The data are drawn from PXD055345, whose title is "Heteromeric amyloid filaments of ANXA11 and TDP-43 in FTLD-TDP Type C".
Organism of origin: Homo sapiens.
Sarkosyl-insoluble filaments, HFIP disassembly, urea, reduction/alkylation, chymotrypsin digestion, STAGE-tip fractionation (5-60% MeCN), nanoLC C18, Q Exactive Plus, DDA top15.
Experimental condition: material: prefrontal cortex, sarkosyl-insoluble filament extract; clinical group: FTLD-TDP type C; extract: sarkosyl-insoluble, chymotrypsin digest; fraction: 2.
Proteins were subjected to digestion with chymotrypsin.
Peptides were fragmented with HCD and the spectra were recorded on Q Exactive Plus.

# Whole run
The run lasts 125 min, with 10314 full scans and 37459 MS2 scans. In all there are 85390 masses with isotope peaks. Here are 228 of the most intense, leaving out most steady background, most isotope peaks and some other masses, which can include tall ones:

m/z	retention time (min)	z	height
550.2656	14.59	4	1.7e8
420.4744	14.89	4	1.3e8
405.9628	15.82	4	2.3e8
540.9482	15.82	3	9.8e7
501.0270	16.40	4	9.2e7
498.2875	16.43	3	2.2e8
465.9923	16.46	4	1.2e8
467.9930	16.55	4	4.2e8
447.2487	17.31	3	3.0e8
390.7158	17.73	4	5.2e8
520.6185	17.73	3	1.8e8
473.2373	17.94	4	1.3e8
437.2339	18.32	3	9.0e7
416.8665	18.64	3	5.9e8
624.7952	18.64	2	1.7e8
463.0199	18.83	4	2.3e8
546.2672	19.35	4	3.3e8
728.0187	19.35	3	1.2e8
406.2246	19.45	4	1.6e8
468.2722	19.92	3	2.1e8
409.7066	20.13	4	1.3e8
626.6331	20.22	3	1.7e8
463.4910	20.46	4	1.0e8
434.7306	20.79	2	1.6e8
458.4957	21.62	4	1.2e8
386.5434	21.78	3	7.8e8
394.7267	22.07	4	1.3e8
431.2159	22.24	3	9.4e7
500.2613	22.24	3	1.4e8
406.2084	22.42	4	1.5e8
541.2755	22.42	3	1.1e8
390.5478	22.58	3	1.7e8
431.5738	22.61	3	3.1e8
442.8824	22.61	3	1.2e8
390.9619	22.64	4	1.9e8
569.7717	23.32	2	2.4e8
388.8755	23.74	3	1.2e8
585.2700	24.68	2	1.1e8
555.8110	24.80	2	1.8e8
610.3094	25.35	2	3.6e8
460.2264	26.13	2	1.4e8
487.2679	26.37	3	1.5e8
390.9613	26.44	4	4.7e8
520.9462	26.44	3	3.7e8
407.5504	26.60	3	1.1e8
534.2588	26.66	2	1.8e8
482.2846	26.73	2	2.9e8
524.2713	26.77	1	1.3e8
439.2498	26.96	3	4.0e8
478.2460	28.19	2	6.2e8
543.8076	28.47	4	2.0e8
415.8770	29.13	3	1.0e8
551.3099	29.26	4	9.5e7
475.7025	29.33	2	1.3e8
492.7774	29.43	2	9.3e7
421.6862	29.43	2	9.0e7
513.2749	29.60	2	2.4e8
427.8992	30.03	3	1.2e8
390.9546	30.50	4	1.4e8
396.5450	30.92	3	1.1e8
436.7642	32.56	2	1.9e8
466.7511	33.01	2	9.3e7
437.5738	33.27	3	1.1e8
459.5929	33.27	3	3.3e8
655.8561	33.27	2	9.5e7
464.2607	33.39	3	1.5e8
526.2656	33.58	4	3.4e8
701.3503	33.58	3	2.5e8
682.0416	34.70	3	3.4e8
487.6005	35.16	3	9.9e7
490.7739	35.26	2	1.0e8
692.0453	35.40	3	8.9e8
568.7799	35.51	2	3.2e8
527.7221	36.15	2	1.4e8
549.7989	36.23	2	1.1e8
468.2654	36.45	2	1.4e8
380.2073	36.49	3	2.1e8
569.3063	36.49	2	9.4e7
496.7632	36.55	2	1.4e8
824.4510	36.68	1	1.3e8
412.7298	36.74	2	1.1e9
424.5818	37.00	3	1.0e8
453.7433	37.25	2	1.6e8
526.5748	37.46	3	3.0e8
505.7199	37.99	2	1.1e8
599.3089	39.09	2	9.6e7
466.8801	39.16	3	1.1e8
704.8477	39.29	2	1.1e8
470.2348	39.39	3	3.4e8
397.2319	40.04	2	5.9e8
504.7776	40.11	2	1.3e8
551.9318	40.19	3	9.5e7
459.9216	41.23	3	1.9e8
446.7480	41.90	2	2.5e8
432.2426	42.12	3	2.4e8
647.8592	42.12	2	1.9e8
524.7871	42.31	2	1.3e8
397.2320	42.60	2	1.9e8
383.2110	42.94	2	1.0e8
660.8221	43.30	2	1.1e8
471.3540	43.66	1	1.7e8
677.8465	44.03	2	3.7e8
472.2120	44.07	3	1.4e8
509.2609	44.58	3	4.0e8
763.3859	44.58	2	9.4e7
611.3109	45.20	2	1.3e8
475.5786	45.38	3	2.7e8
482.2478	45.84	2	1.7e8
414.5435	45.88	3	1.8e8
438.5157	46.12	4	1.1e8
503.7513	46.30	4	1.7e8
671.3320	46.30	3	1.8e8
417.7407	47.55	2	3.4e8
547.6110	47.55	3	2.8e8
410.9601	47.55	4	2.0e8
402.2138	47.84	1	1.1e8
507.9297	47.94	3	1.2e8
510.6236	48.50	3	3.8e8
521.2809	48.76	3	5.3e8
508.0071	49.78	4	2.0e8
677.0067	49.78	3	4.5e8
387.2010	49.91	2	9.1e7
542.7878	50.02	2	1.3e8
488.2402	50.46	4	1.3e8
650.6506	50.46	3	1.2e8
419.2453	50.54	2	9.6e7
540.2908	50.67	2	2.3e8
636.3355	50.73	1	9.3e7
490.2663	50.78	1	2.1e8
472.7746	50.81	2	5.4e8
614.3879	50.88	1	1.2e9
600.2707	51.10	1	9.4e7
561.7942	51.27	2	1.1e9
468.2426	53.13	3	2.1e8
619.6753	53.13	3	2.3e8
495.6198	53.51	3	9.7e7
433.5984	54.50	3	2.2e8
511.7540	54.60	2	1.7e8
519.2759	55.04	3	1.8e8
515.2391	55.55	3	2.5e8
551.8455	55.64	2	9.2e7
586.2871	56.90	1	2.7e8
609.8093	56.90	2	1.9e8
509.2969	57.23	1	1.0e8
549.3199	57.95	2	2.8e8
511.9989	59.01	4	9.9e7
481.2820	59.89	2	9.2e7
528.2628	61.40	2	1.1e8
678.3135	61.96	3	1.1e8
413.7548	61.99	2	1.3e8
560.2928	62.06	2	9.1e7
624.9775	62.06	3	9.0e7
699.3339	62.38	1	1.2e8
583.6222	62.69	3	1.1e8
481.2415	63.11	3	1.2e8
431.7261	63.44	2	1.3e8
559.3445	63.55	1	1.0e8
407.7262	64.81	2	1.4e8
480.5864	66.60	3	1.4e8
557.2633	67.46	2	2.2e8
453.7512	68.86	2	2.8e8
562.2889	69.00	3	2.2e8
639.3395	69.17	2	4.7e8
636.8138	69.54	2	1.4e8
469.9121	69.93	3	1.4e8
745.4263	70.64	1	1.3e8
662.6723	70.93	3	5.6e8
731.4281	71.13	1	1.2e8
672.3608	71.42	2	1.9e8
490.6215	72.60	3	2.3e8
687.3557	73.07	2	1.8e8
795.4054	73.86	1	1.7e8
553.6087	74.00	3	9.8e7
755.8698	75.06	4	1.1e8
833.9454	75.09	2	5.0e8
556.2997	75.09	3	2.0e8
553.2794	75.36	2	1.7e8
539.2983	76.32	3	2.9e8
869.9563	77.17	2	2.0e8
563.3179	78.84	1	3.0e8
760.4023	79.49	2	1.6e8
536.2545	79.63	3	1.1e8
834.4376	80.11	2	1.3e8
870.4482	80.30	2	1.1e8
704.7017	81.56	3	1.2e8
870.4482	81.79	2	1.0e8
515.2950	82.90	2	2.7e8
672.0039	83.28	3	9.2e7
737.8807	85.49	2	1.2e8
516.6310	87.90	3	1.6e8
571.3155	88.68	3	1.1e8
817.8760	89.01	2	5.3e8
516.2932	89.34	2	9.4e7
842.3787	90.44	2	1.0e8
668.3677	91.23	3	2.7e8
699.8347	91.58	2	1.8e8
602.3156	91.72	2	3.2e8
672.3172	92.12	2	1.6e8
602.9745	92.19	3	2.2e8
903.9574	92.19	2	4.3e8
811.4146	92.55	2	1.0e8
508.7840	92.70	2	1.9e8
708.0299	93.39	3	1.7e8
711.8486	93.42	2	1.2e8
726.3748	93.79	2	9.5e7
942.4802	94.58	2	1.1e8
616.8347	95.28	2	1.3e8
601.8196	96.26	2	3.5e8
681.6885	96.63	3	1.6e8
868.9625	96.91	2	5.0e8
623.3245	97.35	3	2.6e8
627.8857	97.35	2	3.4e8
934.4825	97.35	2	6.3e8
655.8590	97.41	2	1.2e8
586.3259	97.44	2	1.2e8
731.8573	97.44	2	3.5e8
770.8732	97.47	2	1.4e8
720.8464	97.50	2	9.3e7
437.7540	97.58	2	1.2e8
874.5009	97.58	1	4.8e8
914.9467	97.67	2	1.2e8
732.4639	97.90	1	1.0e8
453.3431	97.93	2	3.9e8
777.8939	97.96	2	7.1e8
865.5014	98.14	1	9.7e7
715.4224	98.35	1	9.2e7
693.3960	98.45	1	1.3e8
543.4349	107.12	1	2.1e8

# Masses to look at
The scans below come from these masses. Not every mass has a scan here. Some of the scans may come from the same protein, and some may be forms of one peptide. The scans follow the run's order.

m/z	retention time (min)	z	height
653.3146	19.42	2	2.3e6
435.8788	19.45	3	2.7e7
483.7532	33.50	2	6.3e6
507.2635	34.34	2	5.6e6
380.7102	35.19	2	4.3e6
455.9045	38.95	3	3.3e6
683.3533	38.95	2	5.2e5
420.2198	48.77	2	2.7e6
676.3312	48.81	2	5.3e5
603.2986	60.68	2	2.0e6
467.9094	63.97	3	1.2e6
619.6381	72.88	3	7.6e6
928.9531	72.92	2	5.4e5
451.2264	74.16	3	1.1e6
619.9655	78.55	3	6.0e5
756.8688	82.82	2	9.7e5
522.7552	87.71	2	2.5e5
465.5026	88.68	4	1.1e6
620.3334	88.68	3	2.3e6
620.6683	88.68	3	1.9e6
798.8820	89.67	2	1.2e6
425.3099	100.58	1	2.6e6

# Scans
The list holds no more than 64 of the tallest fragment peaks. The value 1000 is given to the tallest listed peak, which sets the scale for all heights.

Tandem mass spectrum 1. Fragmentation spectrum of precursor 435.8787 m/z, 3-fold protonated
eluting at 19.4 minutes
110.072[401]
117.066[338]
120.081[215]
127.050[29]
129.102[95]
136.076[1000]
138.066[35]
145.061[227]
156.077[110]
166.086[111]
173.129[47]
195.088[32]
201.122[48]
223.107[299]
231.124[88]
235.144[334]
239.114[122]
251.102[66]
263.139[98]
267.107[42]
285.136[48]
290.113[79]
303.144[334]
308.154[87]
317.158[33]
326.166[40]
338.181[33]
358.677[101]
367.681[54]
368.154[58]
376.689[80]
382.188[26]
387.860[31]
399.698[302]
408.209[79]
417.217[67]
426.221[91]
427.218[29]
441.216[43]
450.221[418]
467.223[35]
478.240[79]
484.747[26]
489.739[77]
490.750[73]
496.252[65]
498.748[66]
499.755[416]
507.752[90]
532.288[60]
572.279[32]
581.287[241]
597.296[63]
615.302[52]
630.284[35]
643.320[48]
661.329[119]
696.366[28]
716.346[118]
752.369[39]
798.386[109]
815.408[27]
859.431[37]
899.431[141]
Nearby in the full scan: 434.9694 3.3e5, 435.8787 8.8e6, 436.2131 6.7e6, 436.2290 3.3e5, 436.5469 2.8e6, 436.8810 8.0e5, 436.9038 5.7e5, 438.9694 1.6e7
Assignments: 166.086 = y_1 +F, 303.144 = y_2 +H, 532.288 = y_4 +TK, 661.329 = y_5 +E, 798.386 = y_6 +H, 399.698 = y_6^2+, 899.431 = y_7 +T, 450.221 = y_7^2+, 499.755 = y_8^2+ +V, 581.287 = y_9^2+ +Y, 387.860 = y_9^3+, 145.061 = b_2 +GS, 285.136 = y_2-H2O, 643.320 = y_5-H2O, 441.216 = y_7-H2O^2+, 490.750 = y_8-H2O^2+, 572.279 = y_9-H2O^2+, 127.050 = b_2-H2O, 290.113 = b_3-H2O, 117.066 = a_2, 173.129 = int(VT-CO), 201.122 = int(VT), 223.107 = int(SY-CO), 235.144 = int(YV-CO), 239.114 = int(TH), 251.102 = int(SY), 263.139 = int(YV), 267.107 = int(HE), 338.181 = int(VTH), 368.154 = int(THE), 467.223 = int(VTHE), 496.252 = int(HETK), 110.072 = imm. H, 120.081 = imm. F, 136.076 = imm. Y
Possible sequences:
* GSYVTHETKHF (prob. 99%)
Protein: Dynein light chain 1, cytoplasmic (DYNLL1, P63167) (or a close relative)

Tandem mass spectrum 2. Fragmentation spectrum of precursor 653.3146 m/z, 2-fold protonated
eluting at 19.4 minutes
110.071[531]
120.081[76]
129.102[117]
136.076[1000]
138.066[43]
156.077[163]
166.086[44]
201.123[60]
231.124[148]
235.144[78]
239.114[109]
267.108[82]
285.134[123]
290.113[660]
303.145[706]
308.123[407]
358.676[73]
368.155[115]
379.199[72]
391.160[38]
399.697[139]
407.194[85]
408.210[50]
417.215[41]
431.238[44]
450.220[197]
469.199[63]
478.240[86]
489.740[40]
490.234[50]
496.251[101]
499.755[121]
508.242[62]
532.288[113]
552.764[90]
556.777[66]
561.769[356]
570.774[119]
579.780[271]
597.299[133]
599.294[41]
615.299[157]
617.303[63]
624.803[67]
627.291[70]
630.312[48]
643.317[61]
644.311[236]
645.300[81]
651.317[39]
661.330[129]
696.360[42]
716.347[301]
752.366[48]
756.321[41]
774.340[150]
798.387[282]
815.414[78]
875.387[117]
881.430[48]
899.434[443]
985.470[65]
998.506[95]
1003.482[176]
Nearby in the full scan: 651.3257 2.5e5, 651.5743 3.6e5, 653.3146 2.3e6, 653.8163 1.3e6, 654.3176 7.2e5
The same neutral mass as scan 1, in a different charge state and at about the same time. The peaks in common include scan 1's y_2, y_4, y_5, y_6, y_6^2+, y_7, y_7^2+ and y_8^2+.
Assignments: 166.086 = y_1 +F, 303.145 = y_2 +H, 431.238 = y_3 +K, 532.288 = y_4 +T, 661.330 = y_5 +E, 798.387 = y_6 +H, 399.697 = y_6^2+, 899.434 = y_7 +T, 450.220 = y_7^2+, 998.506 = y_8 +V, 499.755 = y_8^2+, 624.803 = y_10^2+ +SY, 308.123 = b_3 +GSY, 407.194 = b_4 +V, 508.242 = b_5 +T, 645.300 = b_6 +H, 774.340 = b_7 +E, 875.387 = b_8 +T, 1003.482 = b_9 +K, 570.774 = b_10^2+ +H, 285.134 = y_2-H2O, 643.317 = y_5-H2O, 881.430 = y_7-H2O, 290.113 = b_3-H2O, 490.234 = b_5-H2O, 627.291 = b_6-H2O, 985.470 = b_9-H2O, 561.769 = b_10-H2O^2+, 379.199 = a_4, 617.303 = a_6, 644.311 = precursor-H2O^2+, 201.123 = int(VT), 239.114 = int(TH), 267.108 = int(HE), 368.155 = int(THE), 469.199 = int(THET), 496.251 = int(HETK), 110.071 = imm. H, 120.081 = imm. F, 136.076 = imm. Y
Possible sequences:
* GSYVTHETKHF (prob. 99%)
Protein: Dynein light chain 1, cytoplasmic (DYNLL1, P63167) (or a close relative)

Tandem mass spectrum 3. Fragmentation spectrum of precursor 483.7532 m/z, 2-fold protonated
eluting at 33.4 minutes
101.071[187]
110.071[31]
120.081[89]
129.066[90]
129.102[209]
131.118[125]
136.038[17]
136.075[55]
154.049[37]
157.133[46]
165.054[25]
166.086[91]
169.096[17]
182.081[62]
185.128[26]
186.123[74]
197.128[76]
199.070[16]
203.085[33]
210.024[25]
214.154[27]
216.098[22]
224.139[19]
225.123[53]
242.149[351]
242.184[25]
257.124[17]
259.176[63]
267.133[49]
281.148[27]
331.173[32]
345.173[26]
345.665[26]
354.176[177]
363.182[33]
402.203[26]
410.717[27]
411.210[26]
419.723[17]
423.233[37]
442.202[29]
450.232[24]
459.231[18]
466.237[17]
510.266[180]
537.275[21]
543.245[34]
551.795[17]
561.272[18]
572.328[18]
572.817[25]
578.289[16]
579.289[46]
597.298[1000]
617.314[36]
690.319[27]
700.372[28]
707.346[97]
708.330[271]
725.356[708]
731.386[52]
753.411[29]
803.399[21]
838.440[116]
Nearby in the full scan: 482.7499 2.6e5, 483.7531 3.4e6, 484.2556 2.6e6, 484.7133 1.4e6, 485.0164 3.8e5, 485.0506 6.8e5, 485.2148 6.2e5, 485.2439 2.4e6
Assignments: 166.086 = y_1 +F, 267.133 = y_2 +T, 423.233 = y_3 +R, 510.266 = y_4 +S, 597.298 = y_5 +S, 725.356 = y_6 +Q, 363.182 = y_6^2+, 838.440 = y_7 +L, 419.723 = y_7^2+, 129.066 = b_2 +GA, 242.149 = b_3 +L, 700.372 = b_7, 579.289 = y_5-H2O, 707.346 = y_6-H2O, 708.330 = y_6-NH3, 354.176 = y_6-H2O^2+, 410.717 = y_7-H2O^2+, 411.210 = y_7-NH3^2+, 224.139 = b_3-H2O, 101.071 = a_2, 214.154 = a_3, 157.133 = int(AL-CO), 185.128 = int(AL), 216.098 = int(QS), 331.173 = int(SSR), 459.231 = int(QSSR), 120.081 = imm. F
Possible sequences:
* GALQSSRTF (prob. 99%)
Protein: Pyruvate dehydrogenase phosphatase regulatory subunit, mitochondrial (PDPR, Q8NCN5)

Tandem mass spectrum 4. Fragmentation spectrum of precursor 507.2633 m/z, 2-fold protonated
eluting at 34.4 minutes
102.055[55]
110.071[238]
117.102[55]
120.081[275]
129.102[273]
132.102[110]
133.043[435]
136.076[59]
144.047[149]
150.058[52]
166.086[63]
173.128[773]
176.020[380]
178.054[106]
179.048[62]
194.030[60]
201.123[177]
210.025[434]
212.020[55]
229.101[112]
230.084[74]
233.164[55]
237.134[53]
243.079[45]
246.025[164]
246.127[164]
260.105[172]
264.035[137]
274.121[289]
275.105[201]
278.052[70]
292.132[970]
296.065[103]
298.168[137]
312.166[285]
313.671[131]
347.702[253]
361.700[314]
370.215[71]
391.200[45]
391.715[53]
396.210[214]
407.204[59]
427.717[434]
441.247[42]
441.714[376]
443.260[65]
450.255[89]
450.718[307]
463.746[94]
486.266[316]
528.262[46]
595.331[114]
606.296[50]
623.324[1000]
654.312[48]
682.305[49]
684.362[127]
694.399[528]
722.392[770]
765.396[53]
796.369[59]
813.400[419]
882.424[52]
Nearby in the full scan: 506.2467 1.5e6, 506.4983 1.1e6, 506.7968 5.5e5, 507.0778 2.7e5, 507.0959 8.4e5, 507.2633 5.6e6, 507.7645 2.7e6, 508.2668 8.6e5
Assignments: 132.102 = y_1 +L, 292.132 = y_2 +C(+57.02), 391.200 = y_3 +V, 528.262 = y_4 +H, 684.362 = y_5 +R, 813.400 = y_6 +E, 407.204 = y_6^2+, 463.746 = y_7^2+ +L, 201.123 = b_2 +SL, 486.266 = b_4 +ER, 623.324 = b_5 +H, 312.166 = b_5^2+, 722.392 = b_6 +V, 361.700 = b_6^2+, 882.424 = b_7 +C(+57.02), 441.714 = b_7^2+, 274.121 = y_2-H2O, 796.369 = y_6-NH3, 606.296 = b_5-NH3, 173.128 = a_2, 595.331 = a_5, 694.399 = a_6, 237.134 = int(HV), 260.105 = int(VC(+57.02)), 102.055 = imm. E, 110.071 = imm. H, 133.043 = imm. C(cam)
Possible sequences:
* SLERHVC(+57.02)L (prob. 99%)
Protein: Pyruvate dehydrogenase phosphatase regulatory subunit, mitochondrial (PDPR, Q8NCN5)

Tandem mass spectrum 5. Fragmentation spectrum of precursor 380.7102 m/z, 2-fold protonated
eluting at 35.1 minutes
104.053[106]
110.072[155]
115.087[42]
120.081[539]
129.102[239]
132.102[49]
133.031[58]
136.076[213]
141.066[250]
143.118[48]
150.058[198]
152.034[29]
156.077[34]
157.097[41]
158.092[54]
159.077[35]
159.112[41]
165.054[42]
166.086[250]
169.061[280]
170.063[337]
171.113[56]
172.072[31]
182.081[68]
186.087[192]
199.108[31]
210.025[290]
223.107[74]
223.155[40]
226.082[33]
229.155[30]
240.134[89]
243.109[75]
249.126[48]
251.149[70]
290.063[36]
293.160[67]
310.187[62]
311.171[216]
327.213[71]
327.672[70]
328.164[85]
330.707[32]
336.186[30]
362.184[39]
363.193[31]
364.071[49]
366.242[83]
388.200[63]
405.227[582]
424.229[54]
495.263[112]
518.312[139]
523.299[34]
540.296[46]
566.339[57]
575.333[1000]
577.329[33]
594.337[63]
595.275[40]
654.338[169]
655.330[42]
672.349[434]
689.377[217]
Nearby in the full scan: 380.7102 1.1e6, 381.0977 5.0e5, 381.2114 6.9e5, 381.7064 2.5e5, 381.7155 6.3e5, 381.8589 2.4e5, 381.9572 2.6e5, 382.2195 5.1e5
Assignments: 150.058 = y_1 +M, 249.126 = y_2 +V, 405.227 = y_3 +R, 518.312 = y_4 +I, 575.333 = y_5 +G, 689.377 = y_6 +N, 186.087 = b_2 +AN, 243.109 = b_3 +G, 388.200 = y_3-NH3, 251.149 = y_4-NH3^2+, 672.349 = y_6-NH3, 169.061 = b_2-NH3, 226.082 = b_3-NH3, 495.263 = b_5-NH3, 594.337 = b_6-NH3, 158.092 = a_2, 143.118 = int(GI-CO), 171.113 = int(GI), 172.072 = int(NG), 327.213 = int(GIR), 104.053 = imm. M
Possible sequences:
* ANGIRVM (prob. 99%)
Protein: Pyruvate dehydrogenase phosphatase regulatory subunit, mitochondrial (PDPR, Q8NCN5)

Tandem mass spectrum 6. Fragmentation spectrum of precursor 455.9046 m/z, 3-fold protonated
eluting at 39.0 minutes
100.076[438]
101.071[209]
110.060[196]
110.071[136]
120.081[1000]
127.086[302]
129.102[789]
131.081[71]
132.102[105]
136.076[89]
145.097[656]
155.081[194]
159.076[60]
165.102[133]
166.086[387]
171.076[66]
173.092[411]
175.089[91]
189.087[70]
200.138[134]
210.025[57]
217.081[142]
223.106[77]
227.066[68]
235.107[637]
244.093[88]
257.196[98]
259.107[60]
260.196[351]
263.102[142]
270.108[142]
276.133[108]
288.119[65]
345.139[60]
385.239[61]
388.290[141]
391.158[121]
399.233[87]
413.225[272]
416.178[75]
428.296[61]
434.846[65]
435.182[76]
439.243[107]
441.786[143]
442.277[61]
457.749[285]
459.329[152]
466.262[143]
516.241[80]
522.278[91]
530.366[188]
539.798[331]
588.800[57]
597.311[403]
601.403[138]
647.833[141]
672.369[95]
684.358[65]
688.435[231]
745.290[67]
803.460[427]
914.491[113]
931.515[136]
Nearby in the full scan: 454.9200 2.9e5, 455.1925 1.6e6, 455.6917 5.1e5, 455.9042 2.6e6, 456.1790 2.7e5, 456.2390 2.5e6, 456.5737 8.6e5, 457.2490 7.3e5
Assignments: 132.102 = y_1 +L, 260.196 = y_2 +K, 388.290 = y_3 +K, 459.329 = y_4 +A, 530.366 = y_5 +A, 601.403 = y_6 +A, 688.435 = y_7 +S, 803.460 = y_8 +D, 931.515 = y_9 +Q, 466.262 = y_9^2+, 539.798 = y_10^2+ +F, 597.311 = y_11^2+ +D, 647.833 = y_12^2+ +T, 173.092 = b_2 +AT, 288.119 = b_3 +D, 435.182 = b_4 +F, 914.491 = y_9-NH3, 457.749 = y_9-NH3^2+, 588.800 = y_11-NH3^2+, 155.081 = b_2-H2O, 270.108 = b_3-H2O, 145.097 = a_2, 131.081 = int(SA-CO), 159.076 = int(SA), 189.087 = int(TD-CO), 200.138 = int(AK), 217.081 = int(TD), 235.107 = int(DF-CO), 244.093 = int(QD), 257.196 = int(KK), 263.102 = int(DF), 276.133 = int(FQ), 345.139 = int(DSAA), 391.158 = int(DFQ), 101.071 = imm. Q, 120.081 = imm. F
Possible sequences:
* ATDFQDSAAAKKL (prob. 99%)
Protein: Alpha-1-antichymotrypsin (SERPINA3, P01011)

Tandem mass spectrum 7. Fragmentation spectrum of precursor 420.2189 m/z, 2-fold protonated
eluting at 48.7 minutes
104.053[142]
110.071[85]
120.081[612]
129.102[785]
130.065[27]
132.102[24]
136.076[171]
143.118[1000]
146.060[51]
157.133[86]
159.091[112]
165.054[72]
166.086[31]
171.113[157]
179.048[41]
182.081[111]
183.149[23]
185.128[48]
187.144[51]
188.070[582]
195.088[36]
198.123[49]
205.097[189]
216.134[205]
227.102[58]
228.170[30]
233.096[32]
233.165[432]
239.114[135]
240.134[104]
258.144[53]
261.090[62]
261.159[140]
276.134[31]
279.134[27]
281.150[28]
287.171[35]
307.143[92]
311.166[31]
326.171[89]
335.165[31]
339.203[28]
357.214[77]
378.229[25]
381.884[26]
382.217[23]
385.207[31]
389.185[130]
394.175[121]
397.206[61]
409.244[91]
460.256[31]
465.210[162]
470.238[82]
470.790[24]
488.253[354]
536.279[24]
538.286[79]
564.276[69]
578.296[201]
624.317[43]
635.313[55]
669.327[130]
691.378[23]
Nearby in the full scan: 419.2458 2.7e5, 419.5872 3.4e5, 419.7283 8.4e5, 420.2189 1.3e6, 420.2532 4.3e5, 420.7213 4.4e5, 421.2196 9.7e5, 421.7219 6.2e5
Assignments: 182.081 = y_1 +Y, 281.150 = y_2 +V, 409.244 = y_3 +K, 538.286 = y_4 +E, 669.327 = y_5 +M, 335.165 = y_5^2+, 171.113 = b_2 +GI, 143.118 = a_2, 339.203 = int(EKV-H2O), 357.214 = int(EKV), 389.185 = int(MEK), 488.253 = int(MEKV), 104.053 = imm. M, 136.076 = imm. Y
Possible sequences:
* GIMEKVY (prob. 99%)
Protein: Large ribosomal subunit protein uL22m (MRPL22, Q9NWU5)

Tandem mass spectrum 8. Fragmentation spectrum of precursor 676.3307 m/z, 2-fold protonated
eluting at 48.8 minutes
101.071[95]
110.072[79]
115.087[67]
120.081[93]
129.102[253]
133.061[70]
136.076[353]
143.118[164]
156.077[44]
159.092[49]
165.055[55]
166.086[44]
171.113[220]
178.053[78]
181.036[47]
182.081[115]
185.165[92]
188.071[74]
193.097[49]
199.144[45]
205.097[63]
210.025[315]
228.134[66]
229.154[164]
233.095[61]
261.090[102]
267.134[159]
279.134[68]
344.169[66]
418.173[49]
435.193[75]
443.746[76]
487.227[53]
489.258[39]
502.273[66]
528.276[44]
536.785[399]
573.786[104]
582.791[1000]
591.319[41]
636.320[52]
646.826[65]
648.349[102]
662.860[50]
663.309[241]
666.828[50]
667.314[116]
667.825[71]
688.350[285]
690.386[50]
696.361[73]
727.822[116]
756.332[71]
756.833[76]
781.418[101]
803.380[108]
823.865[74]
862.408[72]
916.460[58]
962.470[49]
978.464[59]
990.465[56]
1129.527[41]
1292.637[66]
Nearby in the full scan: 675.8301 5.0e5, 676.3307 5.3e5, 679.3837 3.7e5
Assignments: 205.097 = y_1 +W, 489.258 = y_4 +GAR, 688.350 = y_6 +AQ, 803.380 = y_7 +D, 916.460 = y_8 +L, 536.785 = y_9^2+ +R, 663.309 = b_5, 862.408 = b_7 +AQ, 990.465 = b_9 +GA, 573.786 = b_10^2+ +R, 344.169 = y_2-NH3, 528.276 = y_9-NH3^2+, 261.090 = b_2-H2O, 418.173 = b_3-NH3, 487.227 = b_9-NH3^2+, 962.470 = a_9, 666.828 = precursor-H2O^2+, 667.314 = precursor-NH3^2+, 101.071 = imm. Q, 136.076 = imm. Y, 159.092 = imm. W
Possible sequences:
* YDRLDAQGARW with an M+1 precursor (prob. 99%)
Protein: Pyruvate dehydrogenase phosphatase regulatory subunit, mitochondrial (PDPR, Q8NCN5)

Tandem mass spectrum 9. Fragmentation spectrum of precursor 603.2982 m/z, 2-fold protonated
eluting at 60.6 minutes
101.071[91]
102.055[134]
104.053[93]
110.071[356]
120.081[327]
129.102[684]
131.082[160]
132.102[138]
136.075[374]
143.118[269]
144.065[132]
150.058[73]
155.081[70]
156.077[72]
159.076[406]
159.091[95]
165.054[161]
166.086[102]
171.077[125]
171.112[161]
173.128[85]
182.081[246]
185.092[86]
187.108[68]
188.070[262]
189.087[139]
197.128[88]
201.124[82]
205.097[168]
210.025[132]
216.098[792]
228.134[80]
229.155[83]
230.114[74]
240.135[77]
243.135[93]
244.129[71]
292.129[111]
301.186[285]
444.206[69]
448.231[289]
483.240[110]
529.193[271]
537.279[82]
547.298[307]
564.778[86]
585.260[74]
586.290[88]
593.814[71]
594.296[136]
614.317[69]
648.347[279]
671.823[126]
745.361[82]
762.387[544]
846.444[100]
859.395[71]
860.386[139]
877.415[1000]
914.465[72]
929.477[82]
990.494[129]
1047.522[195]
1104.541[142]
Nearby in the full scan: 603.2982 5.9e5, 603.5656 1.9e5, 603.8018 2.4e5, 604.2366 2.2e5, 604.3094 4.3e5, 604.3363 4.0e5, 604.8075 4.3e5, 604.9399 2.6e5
Assignments: 205.097 = y_1 +W, 292.129 = y_2 +S, 448.231 = y_3 +R, 547.298 = y_4 +V, 648.347 = y_5 +T, 762.387 = y_6 +N, 877.415 = y_7 +D, 990.494 = y_8 +L, 1047.522 = y_9 +G, 1104.541 = y_10 +G, 159.076 = b_2 +TG, 216.098 = b_3 +G, 444.206 = b_5 +LD, 914.465 = b_9, 745.361 = y_6-NH3, 860.386 = y_7-NH3, 131.082 = a_2, 594.296 = precursor-H2O^2+, 143.118 = int(GL-CO), 171.112 = int(GL), 173.128 = int(TV-CO), 201.124 = int(TV), 228.134 = int(GGL), 159.091 = imm. W
Possible sequences:
* TGGLDNTVRSW (prob. 99%)
Protein: Transducin-like enhancer protein 1 (TLE1, Q04724) (or a close relative)

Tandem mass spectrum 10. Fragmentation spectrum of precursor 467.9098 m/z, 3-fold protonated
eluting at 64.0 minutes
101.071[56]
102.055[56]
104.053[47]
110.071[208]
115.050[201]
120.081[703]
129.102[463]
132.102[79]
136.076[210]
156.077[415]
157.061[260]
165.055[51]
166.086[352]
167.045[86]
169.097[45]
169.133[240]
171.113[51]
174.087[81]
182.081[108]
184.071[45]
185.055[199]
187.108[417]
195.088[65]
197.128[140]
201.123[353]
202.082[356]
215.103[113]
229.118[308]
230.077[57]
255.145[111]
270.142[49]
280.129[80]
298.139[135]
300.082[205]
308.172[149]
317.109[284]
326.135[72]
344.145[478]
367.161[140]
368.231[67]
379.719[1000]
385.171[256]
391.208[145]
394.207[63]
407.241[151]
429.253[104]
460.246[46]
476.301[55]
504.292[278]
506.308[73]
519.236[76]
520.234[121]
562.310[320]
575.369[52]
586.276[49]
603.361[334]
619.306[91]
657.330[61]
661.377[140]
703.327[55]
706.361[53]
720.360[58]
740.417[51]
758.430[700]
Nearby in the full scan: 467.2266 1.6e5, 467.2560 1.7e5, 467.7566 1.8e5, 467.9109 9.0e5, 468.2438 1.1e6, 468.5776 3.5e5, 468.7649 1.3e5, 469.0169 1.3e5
Assignments: 156.077 = y_1 +H, 255.145 = y_2 +V, 368.231 = y_3 +I, 562.310 = y_5 +GH, 661.377 = y_6 +V, 758.430 = y_7 +P, 379.719 = y_7^2+, 429.253 = y_8^2+ +V, 202.082 = b_2 +SN, 317.109 = b_3 +D, 184.071 = b_2-H2O, 185.055 = b_2-NH3, 300.082 = b_3-NH3, 174.087 = a_2, 308.172 = int(GHI), 344.145 = int(DLD), 391.208 = int(PVGH), 407.241 = int(VGHI), 504.292 = int(PVGHI), 603.361 = int(PVGHIV), 110.071 = imm. H
Possible sequences:
* SNDLDVPVGHIVH (prob. 99%)
Protein: Pyruvate dehydrogenase phosphatase regulatory subunit, mitochondrial (PDPR, Q8NCN5)

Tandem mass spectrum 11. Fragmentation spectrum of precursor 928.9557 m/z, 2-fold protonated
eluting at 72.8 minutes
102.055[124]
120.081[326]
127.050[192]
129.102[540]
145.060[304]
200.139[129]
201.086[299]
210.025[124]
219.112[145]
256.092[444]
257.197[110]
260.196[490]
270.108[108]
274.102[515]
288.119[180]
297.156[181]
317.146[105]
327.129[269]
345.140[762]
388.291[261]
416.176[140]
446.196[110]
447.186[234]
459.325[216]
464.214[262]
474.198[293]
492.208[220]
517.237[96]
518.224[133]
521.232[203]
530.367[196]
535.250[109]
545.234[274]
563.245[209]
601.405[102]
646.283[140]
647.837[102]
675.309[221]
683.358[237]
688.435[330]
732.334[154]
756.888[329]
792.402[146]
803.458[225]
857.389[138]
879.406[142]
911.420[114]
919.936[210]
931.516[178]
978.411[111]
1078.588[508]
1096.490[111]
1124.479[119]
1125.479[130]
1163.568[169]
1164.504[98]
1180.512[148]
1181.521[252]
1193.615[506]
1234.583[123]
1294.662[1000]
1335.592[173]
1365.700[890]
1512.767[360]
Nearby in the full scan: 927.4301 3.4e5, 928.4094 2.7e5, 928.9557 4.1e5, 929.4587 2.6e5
Relative to scan 6, this peptide measures about 491.20 Da heavier. Recurring here: that scan's y_3, y_4, y_5, y_6, y_7, y_8, y_9 and y_12^2+.
Assignments: 260.196 = y_2 +KL, 388.291 = y_3 +K, 459.325 = y_4 +A, 530.367 = y_5 +A, 601.405 = y_6 +A, 688.435 = y_7 +S, 803.458 = y_8 +D, 931.516 = y_9 +Q, 1078.588 = y_10 +F, 1193.615 = y_11 +D, 1294.662 = y_12 +T, 647.837 = y_12^2+, 1365.700 = y_13 +A, 683.358 = y_13^2+, 1512.767 = y_14 +F, 756.888 = y_14^2+, 792.402 = y_15^2+ +A, 145.060 = b_2 +GS, 274.102 = b_3 +E, 345.140 = b_4 +A, 492.208 = b_5 +F, 563.245 = b_6 +A, 127.050 = b_2-H2O, 256.092 = b_3-H2O, 327.129 = b_4-H2O, 474.198 = b_5-H2O, 545.234 = b_6-H2O, 646.283 = b_7-H2O, 317.146 = a_4, 464.214 = a_5, 535.250 = a_6, 200.139 = int(AK), 201.086 = int(EA), 219.112 = int(AF), 257.197 = int(KK), 270.108 = int(SEA-H2O), 288.119 = int(SEA), 102.055 = imm. E, 120.081 = imm. F
Possible sequences:
* GSEAFATDFQDSAAAKKL (prob. 99%)
Protein: Alpha-1-antichymotrypsin (SERPINA3, P01011)

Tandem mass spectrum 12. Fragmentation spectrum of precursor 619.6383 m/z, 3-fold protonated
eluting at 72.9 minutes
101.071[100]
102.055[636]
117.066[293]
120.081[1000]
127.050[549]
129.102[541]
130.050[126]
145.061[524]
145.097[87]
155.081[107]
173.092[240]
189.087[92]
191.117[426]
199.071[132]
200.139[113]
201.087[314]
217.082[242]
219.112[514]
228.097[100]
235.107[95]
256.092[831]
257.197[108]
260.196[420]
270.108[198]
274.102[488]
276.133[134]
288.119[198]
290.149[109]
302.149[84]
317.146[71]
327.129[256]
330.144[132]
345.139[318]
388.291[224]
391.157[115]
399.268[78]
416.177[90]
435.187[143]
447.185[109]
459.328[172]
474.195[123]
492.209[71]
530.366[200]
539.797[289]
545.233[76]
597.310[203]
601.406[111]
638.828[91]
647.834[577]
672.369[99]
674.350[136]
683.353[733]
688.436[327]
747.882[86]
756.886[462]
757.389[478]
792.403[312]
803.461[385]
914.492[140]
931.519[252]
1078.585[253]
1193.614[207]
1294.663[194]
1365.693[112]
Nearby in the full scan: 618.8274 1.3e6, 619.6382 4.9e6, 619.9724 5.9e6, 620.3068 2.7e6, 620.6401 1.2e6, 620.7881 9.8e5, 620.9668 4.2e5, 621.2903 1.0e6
Same neutral mass as scan 11, in a different charge state and at about the same time. The peaks in common include scan 11's y_10, y_11, y_12, y_12^2+, y_13, y_13^2+, y_14^2+ and y_15^2+.
Assignments: 260.196 = y_2 +KL, 388.291 = y_3 +K, 459.328 = y_4 +A, 530.366 = y_5 +A, 601.406 = y_6 +A, 688.436 = y_7 +S, 803.461 = y_8 +D, 931.519 = y_9 +Q, 1078.585 = y_10 +F, 539.797 = y_10^2+, 1193.614 = y_11 +D, 597.310 = y_11^2+, 1294.663 = y_12 +T, 647.834 = y_12^2+, 1365.693 = y_13 +A, 683.353 = y_13^2+, 756.886 = y_14^2+ +F, 792.403 = y_15^2+ +A, 145.061 = b_2 +GS, 274.102 = b_3 +E, 345.139 = b_4 +A, 492.209 = b_5 +F, 914.492 = y_9-NH3, 638.828 = y_12-H2O^2+, 674.350 = y_13-H2O^2+, 747.882 = y_14-H2O^2+, 127.050 = b_2-H2O, 256.092 = b_3-H2O, 327.129 = b_4-H2O, 474.195 = b_5-H2O, 545.233 = b_6-H2O, 117.066 = a_2, 317.146 = a_4, 145.097 = int(AT-CO), 155.081 = int(AT-H2O), 173.092 = int(AT), 189.087 = int(SE-CO), 191.117 = int(AF-CO), 199.071 = int(SE-H2O), 200.139 = int(AK), 201.087 = int(EA), 217.082 = int(SE), 219.112 = int(AF), 257.197 = int(KK), 270.108 = int(SEA-H2O), 276.133 = int(FQ), 288.119 = int(SEA), 290.149 = int(AFA), 391.157 = int(DFQ), 399.268 = int(AAKK), 435.187 = int(SEAF), 101.071 = imm. Q, 102.055 = imm. E, 120.081 = imm. F, 757.389 = y_14^2+ isotope
Possible sequences:
* GSEAFATDFQDSAAAKKL (prob. 99%)
Protein: Alpha-1-antichymotrypsin (SERPINA3, P01011)

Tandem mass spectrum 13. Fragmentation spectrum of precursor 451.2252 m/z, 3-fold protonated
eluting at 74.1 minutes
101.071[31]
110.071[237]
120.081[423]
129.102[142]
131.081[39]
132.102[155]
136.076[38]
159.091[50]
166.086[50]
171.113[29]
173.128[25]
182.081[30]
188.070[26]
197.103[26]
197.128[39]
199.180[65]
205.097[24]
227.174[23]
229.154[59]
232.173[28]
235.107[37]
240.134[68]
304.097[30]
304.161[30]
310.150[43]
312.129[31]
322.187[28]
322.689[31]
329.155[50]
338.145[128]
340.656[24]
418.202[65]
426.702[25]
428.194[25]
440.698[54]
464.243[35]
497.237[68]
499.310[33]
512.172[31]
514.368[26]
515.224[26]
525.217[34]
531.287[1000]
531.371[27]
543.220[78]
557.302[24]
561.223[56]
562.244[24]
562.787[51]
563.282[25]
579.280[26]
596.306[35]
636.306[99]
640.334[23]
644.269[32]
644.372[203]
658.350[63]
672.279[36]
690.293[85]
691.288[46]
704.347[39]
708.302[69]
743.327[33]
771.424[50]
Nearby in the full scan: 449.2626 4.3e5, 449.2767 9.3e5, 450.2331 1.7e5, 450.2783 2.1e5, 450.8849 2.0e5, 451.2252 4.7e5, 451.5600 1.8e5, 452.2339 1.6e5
Assignments: 132.102 = y_1 +L, 531.287 = y_5, 644.372 = y_6 +I, 322.689 = y_6^2+, 708.302 = b_6, 240.134 = b_2-H2O, 428.194 = b_4-H2O, 543.220 = b_5-H2O, 690.293 = b_6-H2O, 171.113 = int(IG), 304.097 = int(GMD), 329.155 = int(GRD), 120.081 = imm. F
Possible sequences:
* EKGMDFIGRDAL (prob. 90%)
Protein: Pyruvate dehydrogenase phosphatase regulatory subunit, mitochondrial (PDPR, Q8NCN5)

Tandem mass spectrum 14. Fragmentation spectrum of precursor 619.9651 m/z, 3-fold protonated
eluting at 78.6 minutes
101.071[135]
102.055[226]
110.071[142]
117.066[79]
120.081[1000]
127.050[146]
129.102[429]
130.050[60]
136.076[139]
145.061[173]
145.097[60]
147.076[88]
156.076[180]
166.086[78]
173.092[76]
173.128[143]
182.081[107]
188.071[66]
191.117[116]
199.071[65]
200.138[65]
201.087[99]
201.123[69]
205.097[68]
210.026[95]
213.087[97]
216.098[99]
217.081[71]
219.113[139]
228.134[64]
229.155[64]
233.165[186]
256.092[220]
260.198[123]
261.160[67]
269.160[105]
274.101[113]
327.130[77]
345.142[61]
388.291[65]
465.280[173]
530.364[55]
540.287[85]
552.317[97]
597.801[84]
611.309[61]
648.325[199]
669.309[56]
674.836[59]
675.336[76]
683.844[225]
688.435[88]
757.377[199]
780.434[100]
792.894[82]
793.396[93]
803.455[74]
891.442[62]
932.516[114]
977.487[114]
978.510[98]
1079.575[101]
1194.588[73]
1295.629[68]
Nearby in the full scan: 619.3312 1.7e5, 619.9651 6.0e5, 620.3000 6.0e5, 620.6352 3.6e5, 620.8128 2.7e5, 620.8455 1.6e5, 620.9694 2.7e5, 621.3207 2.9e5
Compared with scan 11, the neutral mass is about 0.98 Da heavier. Recurring here: that scan's b_2, b_3, b_4, y_2, y_3, y_5, y_7 and y_8. Moved by the same mass, divided by the ion's charge: that scan's y_10 to 1079.575, y_11 to 1194.588, y_12 to 1295.629, y_12^2+ to 648.325, y_13^2+ to 683.844.
Assignments: 260.198 = y_2 +KL, 388.291 = y_3 +K, 530.364 = y_5 +AA, 688.435 = y_7 +SA, 803.455 = y_8 +D, 932.516 = y_9 +Q(+0.98), 1079.575 = y_10 +F, 540.287 = y_10^2+, 1194.588 = y_11 +D, 597.801 = y_11^2+, 1295.629 = y_12 +T, 648.325 = y_12^2+, 683.844 = y_13^2+ +A, 757.377 = y_14^2+ +F, 792.894 = y_15^2+ +A, 145.061 = b_2 +GS, 274.101 = b_3 +E, 345.142 = b_4 +A, 674.836 = y_13-H2O^2+, 675.336 = y_13-NH3^2+, 127.050 = b_2-H2O, 256.092 = b_3-H2O, 327.130 = b_4-H2O, 117.066 = a_2, 145.097 = int(AT-CO), 173.092 = int(AT), 191.117 = int(AF-CO), 199.071 = int(SE-H2O), 200.138 = int(AK), 201.087 = int(EA), 217.081 = int(SE), 219.113 = int(AF), 102.055 = imm. E, 120.081 = imm. F, 793.396 = y_15^2+ isotope
Possible sequences:
* GSEAFATDFQ(+0.98)DSAAAKKL (prob. 98%)
Protein: Alpha-1-antichymotrypsin (SERPINA3, P01011)

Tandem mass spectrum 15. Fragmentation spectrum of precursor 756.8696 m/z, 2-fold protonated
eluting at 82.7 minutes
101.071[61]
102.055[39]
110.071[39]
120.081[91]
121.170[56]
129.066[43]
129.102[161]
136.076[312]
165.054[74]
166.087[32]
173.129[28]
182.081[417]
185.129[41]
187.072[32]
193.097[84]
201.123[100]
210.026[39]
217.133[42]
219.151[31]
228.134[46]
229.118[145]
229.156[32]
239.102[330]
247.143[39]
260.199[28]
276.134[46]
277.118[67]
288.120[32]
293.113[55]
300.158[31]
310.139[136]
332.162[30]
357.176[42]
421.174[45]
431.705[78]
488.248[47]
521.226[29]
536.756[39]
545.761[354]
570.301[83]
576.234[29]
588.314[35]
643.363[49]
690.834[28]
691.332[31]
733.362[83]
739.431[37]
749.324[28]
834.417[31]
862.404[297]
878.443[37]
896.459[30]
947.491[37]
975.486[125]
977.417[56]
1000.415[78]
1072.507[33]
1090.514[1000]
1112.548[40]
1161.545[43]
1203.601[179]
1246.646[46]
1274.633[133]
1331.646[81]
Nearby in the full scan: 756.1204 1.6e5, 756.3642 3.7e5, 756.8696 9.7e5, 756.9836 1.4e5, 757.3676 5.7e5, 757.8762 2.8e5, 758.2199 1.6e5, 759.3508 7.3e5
Assignments: 182.081 = y_1 +Y, 239.102 = y_2 +G, 310.139 = y_3 +A, 228.134 = b_2 +IN, 570.301 = b_5 +RGE, 733.362 = b_6 +Y, 862.404 = b_7 +E, 431.705 = b_7^2+, 975.486 = b_8 +I, 488.248 = b_8^2+, 1090.514 = b_9 +D, 545.761 = b_9^2+, 1203.601 = b_10 +I, 1274.633 = b_11 +A, 1331.646 = b_12 +G, 1072.507 = b_9-H2O, 536.756 = b_9-H2O^2+, 947.491 = a_8, 1246.646 = a_11, 101.071 = int(AG-CO), 129.066 = int(AG), 185.129 = int(IA), 187.072 = int(GE), 201.123 = int(ID-CO), 229.118 = int(ID), 293.113 = int(EY), 357.176 = int(DIAG), 521.226 = int(YEID), 102.055 = imm. E, 136.076 = imm. Y
Possible sequences:
* INRGEYEIDIAGY (prob. 99%)
Protein: Pyruvate dehydrogenase phosphatase regulatory subunit, mitochondrial (PDPR, Q8NCN5)

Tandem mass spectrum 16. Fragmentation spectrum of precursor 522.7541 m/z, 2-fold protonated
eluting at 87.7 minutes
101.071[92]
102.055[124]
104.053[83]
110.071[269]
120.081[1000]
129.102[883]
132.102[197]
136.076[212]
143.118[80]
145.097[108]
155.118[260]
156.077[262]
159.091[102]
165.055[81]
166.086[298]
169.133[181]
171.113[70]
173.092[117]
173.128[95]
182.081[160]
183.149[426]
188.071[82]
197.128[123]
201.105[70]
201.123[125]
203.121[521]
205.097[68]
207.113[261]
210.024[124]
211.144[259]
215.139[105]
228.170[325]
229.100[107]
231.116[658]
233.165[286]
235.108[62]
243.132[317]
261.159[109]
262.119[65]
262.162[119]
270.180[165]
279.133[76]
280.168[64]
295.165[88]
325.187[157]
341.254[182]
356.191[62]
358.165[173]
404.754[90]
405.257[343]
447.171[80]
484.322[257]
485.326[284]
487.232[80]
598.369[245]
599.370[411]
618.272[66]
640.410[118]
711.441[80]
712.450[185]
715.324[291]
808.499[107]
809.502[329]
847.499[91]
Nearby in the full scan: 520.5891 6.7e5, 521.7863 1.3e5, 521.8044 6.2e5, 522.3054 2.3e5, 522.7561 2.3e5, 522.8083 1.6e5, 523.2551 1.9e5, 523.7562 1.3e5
Assignments: 156.077 = y_1 +H, 356.191 = y_3 +SL, 487.232 = y_4 +M, 618.272 = y_5 +M, 715.324 = y_6 +P, 358.165 = y_6^2+, 231.116 = b_2 +VM, 203.121 = a_2, 104.053 = imm. M, 110.071 = imm. H
Possible sequences:
* VMVPMMSLH (prob. 99%)
Protein: Alpha-1-antichymotrypsin (SERPINA3, P01011)

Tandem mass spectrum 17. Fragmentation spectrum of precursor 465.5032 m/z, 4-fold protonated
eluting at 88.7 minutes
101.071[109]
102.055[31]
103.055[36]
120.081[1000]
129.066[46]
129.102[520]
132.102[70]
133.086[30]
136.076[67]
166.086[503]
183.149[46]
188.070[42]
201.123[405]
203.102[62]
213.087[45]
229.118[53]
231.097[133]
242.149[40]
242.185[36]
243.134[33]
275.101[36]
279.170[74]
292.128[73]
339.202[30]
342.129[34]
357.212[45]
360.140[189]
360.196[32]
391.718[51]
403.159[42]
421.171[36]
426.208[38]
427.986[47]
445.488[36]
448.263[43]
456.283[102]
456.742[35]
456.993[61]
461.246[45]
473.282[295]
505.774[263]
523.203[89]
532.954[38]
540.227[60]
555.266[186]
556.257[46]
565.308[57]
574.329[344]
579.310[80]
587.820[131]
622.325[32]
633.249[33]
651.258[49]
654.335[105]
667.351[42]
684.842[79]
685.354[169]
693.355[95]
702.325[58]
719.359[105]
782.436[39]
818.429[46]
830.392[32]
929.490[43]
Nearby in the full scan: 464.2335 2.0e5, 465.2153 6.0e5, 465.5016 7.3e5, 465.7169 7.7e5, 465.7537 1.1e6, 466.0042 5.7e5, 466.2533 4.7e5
Assignments: 132.102 = y_1 +L, 473.282 = y_4 +GRQ, 574.329 = y_5 +T, 229.118 = b_2 +DL, 357.212 = b_3 +K, 456.283 = b_4 +V, 448.263 = b_7^2+ +PRW, 505.774 = b_8^2+ +D, 579.310 = b_9^2+ +F, 242.149 = y_2-H2O, 243.134 = y_2-NH3, 693.355 = y_11-H2O^2+, 339.202 = b_3-H2O, 201.123 = a_2, 461.246 = precursor-NH3^4+, 242.185 = int(LK), 555.266 = int(PRWD), 830.392 = int(PRWDFQ), 101.071 = imm. Q, 120.081 = imm. F
Possible sequences:
* DLKVPRWDFQTGRQL (prob. 99%)
Protein: Pyruvate dehydrogenase phosphatase regulatory subunit, mitochondrial (PDPR, Q8NCN5)

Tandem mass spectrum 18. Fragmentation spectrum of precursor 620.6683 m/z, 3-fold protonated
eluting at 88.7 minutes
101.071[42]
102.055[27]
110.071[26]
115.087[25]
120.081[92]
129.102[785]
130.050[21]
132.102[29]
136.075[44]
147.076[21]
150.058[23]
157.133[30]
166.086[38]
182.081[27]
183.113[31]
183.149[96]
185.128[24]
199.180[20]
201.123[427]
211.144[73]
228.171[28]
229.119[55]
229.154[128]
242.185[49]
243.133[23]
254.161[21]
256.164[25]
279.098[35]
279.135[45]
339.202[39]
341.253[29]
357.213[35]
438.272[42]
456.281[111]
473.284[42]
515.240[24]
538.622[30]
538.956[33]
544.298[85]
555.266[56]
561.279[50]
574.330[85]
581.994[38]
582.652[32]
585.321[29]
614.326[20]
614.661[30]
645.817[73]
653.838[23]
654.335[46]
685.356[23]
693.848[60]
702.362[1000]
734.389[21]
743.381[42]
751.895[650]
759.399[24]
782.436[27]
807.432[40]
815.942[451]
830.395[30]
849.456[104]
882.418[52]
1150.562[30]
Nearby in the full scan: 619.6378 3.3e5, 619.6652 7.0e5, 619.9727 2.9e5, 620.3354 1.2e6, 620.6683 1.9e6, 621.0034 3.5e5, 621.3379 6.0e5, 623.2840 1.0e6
Assignments: 132.102 = y_1 +L, 473.284 = y_4 +GRQ, 574.330 = y_5 +T, 849.456 = y_7 +FQ, 1150.562 = y_9 +WD, 653.838 = y_10^2+ +R, 702.362 = y_11^2+ +P, 751.895 = y_12^2+ +V, 815.942 = y_13^2+ +K, 544.298 = y_13^3+, 581.994 = y_14^3+ +L, 229.119 = b_2 +DL, 357.213 = b_3 +K, 456.281 = b_4 +V, 243.133 = y_2-NH3, 685.356 = y_6-NH3, 743.381 = y_12-NH3^2+, 807.432 = y_13-NH3^2+, 339.202 = b_3-H2O, 438.272 = b_4-H2O, 201.123 = a_2, 614.326 = precursor-H2O^3+, 614.661 = precursor-NH3^3+, 228.171 = int(KV), 242.185 = int(LK), 254.161 = int(PR), 341.253 = int(LKV), 555.266 = int(PRWD), 830.395 = int(PRWDFQ), 101.071 = imm. Q, 120.081 = imm. F, 654.335 = y_10^2+ isotope
Possible sequences:
* DLKVPRWDFQTGRQL with an M+1 precursor (prob. 99%)
Protein: Pyruvate dehydrogenase phosphatase regulatory subunit, mitochondrial (PDPR, Q8NCN5)

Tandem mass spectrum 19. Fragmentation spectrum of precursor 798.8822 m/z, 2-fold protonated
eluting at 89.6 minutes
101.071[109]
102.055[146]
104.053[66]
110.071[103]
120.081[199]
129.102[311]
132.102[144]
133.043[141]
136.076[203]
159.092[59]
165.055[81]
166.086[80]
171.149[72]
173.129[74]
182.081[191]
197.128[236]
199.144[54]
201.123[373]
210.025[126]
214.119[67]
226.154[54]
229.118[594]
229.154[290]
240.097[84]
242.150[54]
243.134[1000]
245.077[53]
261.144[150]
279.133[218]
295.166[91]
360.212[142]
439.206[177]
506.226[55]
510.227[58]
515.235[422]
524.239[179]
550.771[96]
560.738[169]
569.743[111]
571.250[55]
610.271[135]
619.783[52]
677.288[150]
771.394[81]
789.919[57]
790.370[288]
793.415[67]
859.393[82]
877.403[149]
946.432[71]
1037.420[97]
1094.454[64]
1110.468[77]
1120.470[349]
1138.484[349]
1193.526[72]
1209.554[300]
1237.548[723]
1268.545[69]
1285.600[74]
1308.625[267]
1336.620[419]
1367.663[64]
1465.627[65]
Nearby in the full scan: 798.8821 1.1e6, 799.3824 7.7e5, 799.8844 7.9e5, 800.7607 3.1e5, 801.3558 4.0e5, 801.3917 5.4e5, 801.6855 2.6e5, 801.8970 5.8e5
Assignments: 132.102 = y_1 +L, 261.144 = y_2 +E, 360.212 = y_3 +V, 677.288 = b_5, 790.370 = b_6 +L, 877.403 = b_7 +S, 439.206 = b_7^2+, 1138.484 = b_9 +C(+57.02)T, 569.743 = b_9^2+, 1237.548 = b_10 +V, 1336.620 = b_11 +V, 243.134 = y_2-H2O, 859.393 = b_7-H2O, 1120.470 = b_9-H2O, 560.738 = b_9-H2O^2+, 610.271 = b_10-H2O^2+, 1209.554 = a_10, 1308.625 = a_11, 171.149 = int(VV-CO), 173.129 = int(LS-CO), 199.144 = int(VV), 201.123 = int(LS), 229.118 = int(VE), 245.077 = int(DE), 102.055 = imm. E, 120.081 = imm. F, 133.043 = imm. C(cam)
Possible sequences:
* FRDEELSC(+57.02)TVVEL (prob. 99%)
Protein: Alpha-1-antichymotrypsin (SERPINA3, P01011)

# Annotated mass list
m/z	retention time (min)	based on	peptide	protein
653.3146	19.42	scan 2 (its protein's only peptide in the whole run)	GSYVTHETKHF	DYNLL1 (or a close relative) (rests on one peptide)
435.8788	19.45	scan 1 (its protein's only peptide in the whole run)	GSYVTHETKHF	DYNLL1 (or a close relative) (rests on one peptide)
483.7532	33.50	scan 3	GALQSSRTF	PDPR
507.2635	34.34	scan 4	SLERHVC(+57.02)L	PDPR
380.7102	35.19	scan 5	ANGIRVM	PDPR
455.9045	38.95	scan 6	ATDFQDSAAAKKL	SERPINA3
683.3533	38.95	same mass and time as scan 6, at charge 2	ATDFQDSAAAKKL	SERPINA3
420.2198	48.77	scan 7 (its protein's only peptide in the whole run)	GIMEKVY	MRPL22 (rests on one peptide)
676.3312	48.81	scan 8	YDRLDAQGARW with an M+1 precursor	PDPR
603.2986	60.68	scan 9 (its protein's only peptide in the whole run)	TGGLDNTVRSW	TLE1 (or a close relative) (rests on one peptide)
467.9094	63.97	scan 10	SNDLDVPVGHIVH	PDPR
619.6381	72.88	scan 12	GSEAFATDFQDSAAAKKL	SERPINA3
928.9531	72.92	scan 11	GSEAFATDFQDSAAAKKL	SERPINA3
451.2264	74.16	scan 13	EKGMDFIGRDAL	PDPR
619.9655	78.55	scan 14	GSEAFATDFQ(+0.98)DSAAAKKL	SERPINA3
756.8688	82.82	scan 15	INRGEYEIDIAGY	PDPR
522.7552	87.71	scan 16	VMVPMMSLH	SERPINA3
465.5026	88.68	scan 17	DLKVPRWDFQTGRQL	PDPR
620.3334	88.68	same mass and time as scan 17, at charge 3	DLKVPRWDFQTGRQL	PDPR
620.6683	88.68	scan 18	DLKVPRWDFQTGRQL with an M+1 precursor	PDPR
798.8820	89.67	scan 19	FRDEELSC(+57.02)TVVEL	SERPINA3
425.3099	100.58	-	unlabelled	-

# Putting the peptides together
- Scans 3, 4, 5, 8, 10, 13, 15, 17 and 18: 8 peptides of Pyruvate dehydrogenase phosphatase regulatory subunit, mitochondrial (PDPR, Q8NCN5). These scans cover residues 421-429, 443-457, 463-473, 550-562, 661-667, 744-755, 807-814 and 835-847 of its 879 residues.
- Scans 6, 11, 12, 14, 16 and 19: 4 peptides of Alpha-1-antichymotrypsin (SERPINA3, P01011). These scans cover residues 162-179, 239-247 and 254-266 of its 423 residues.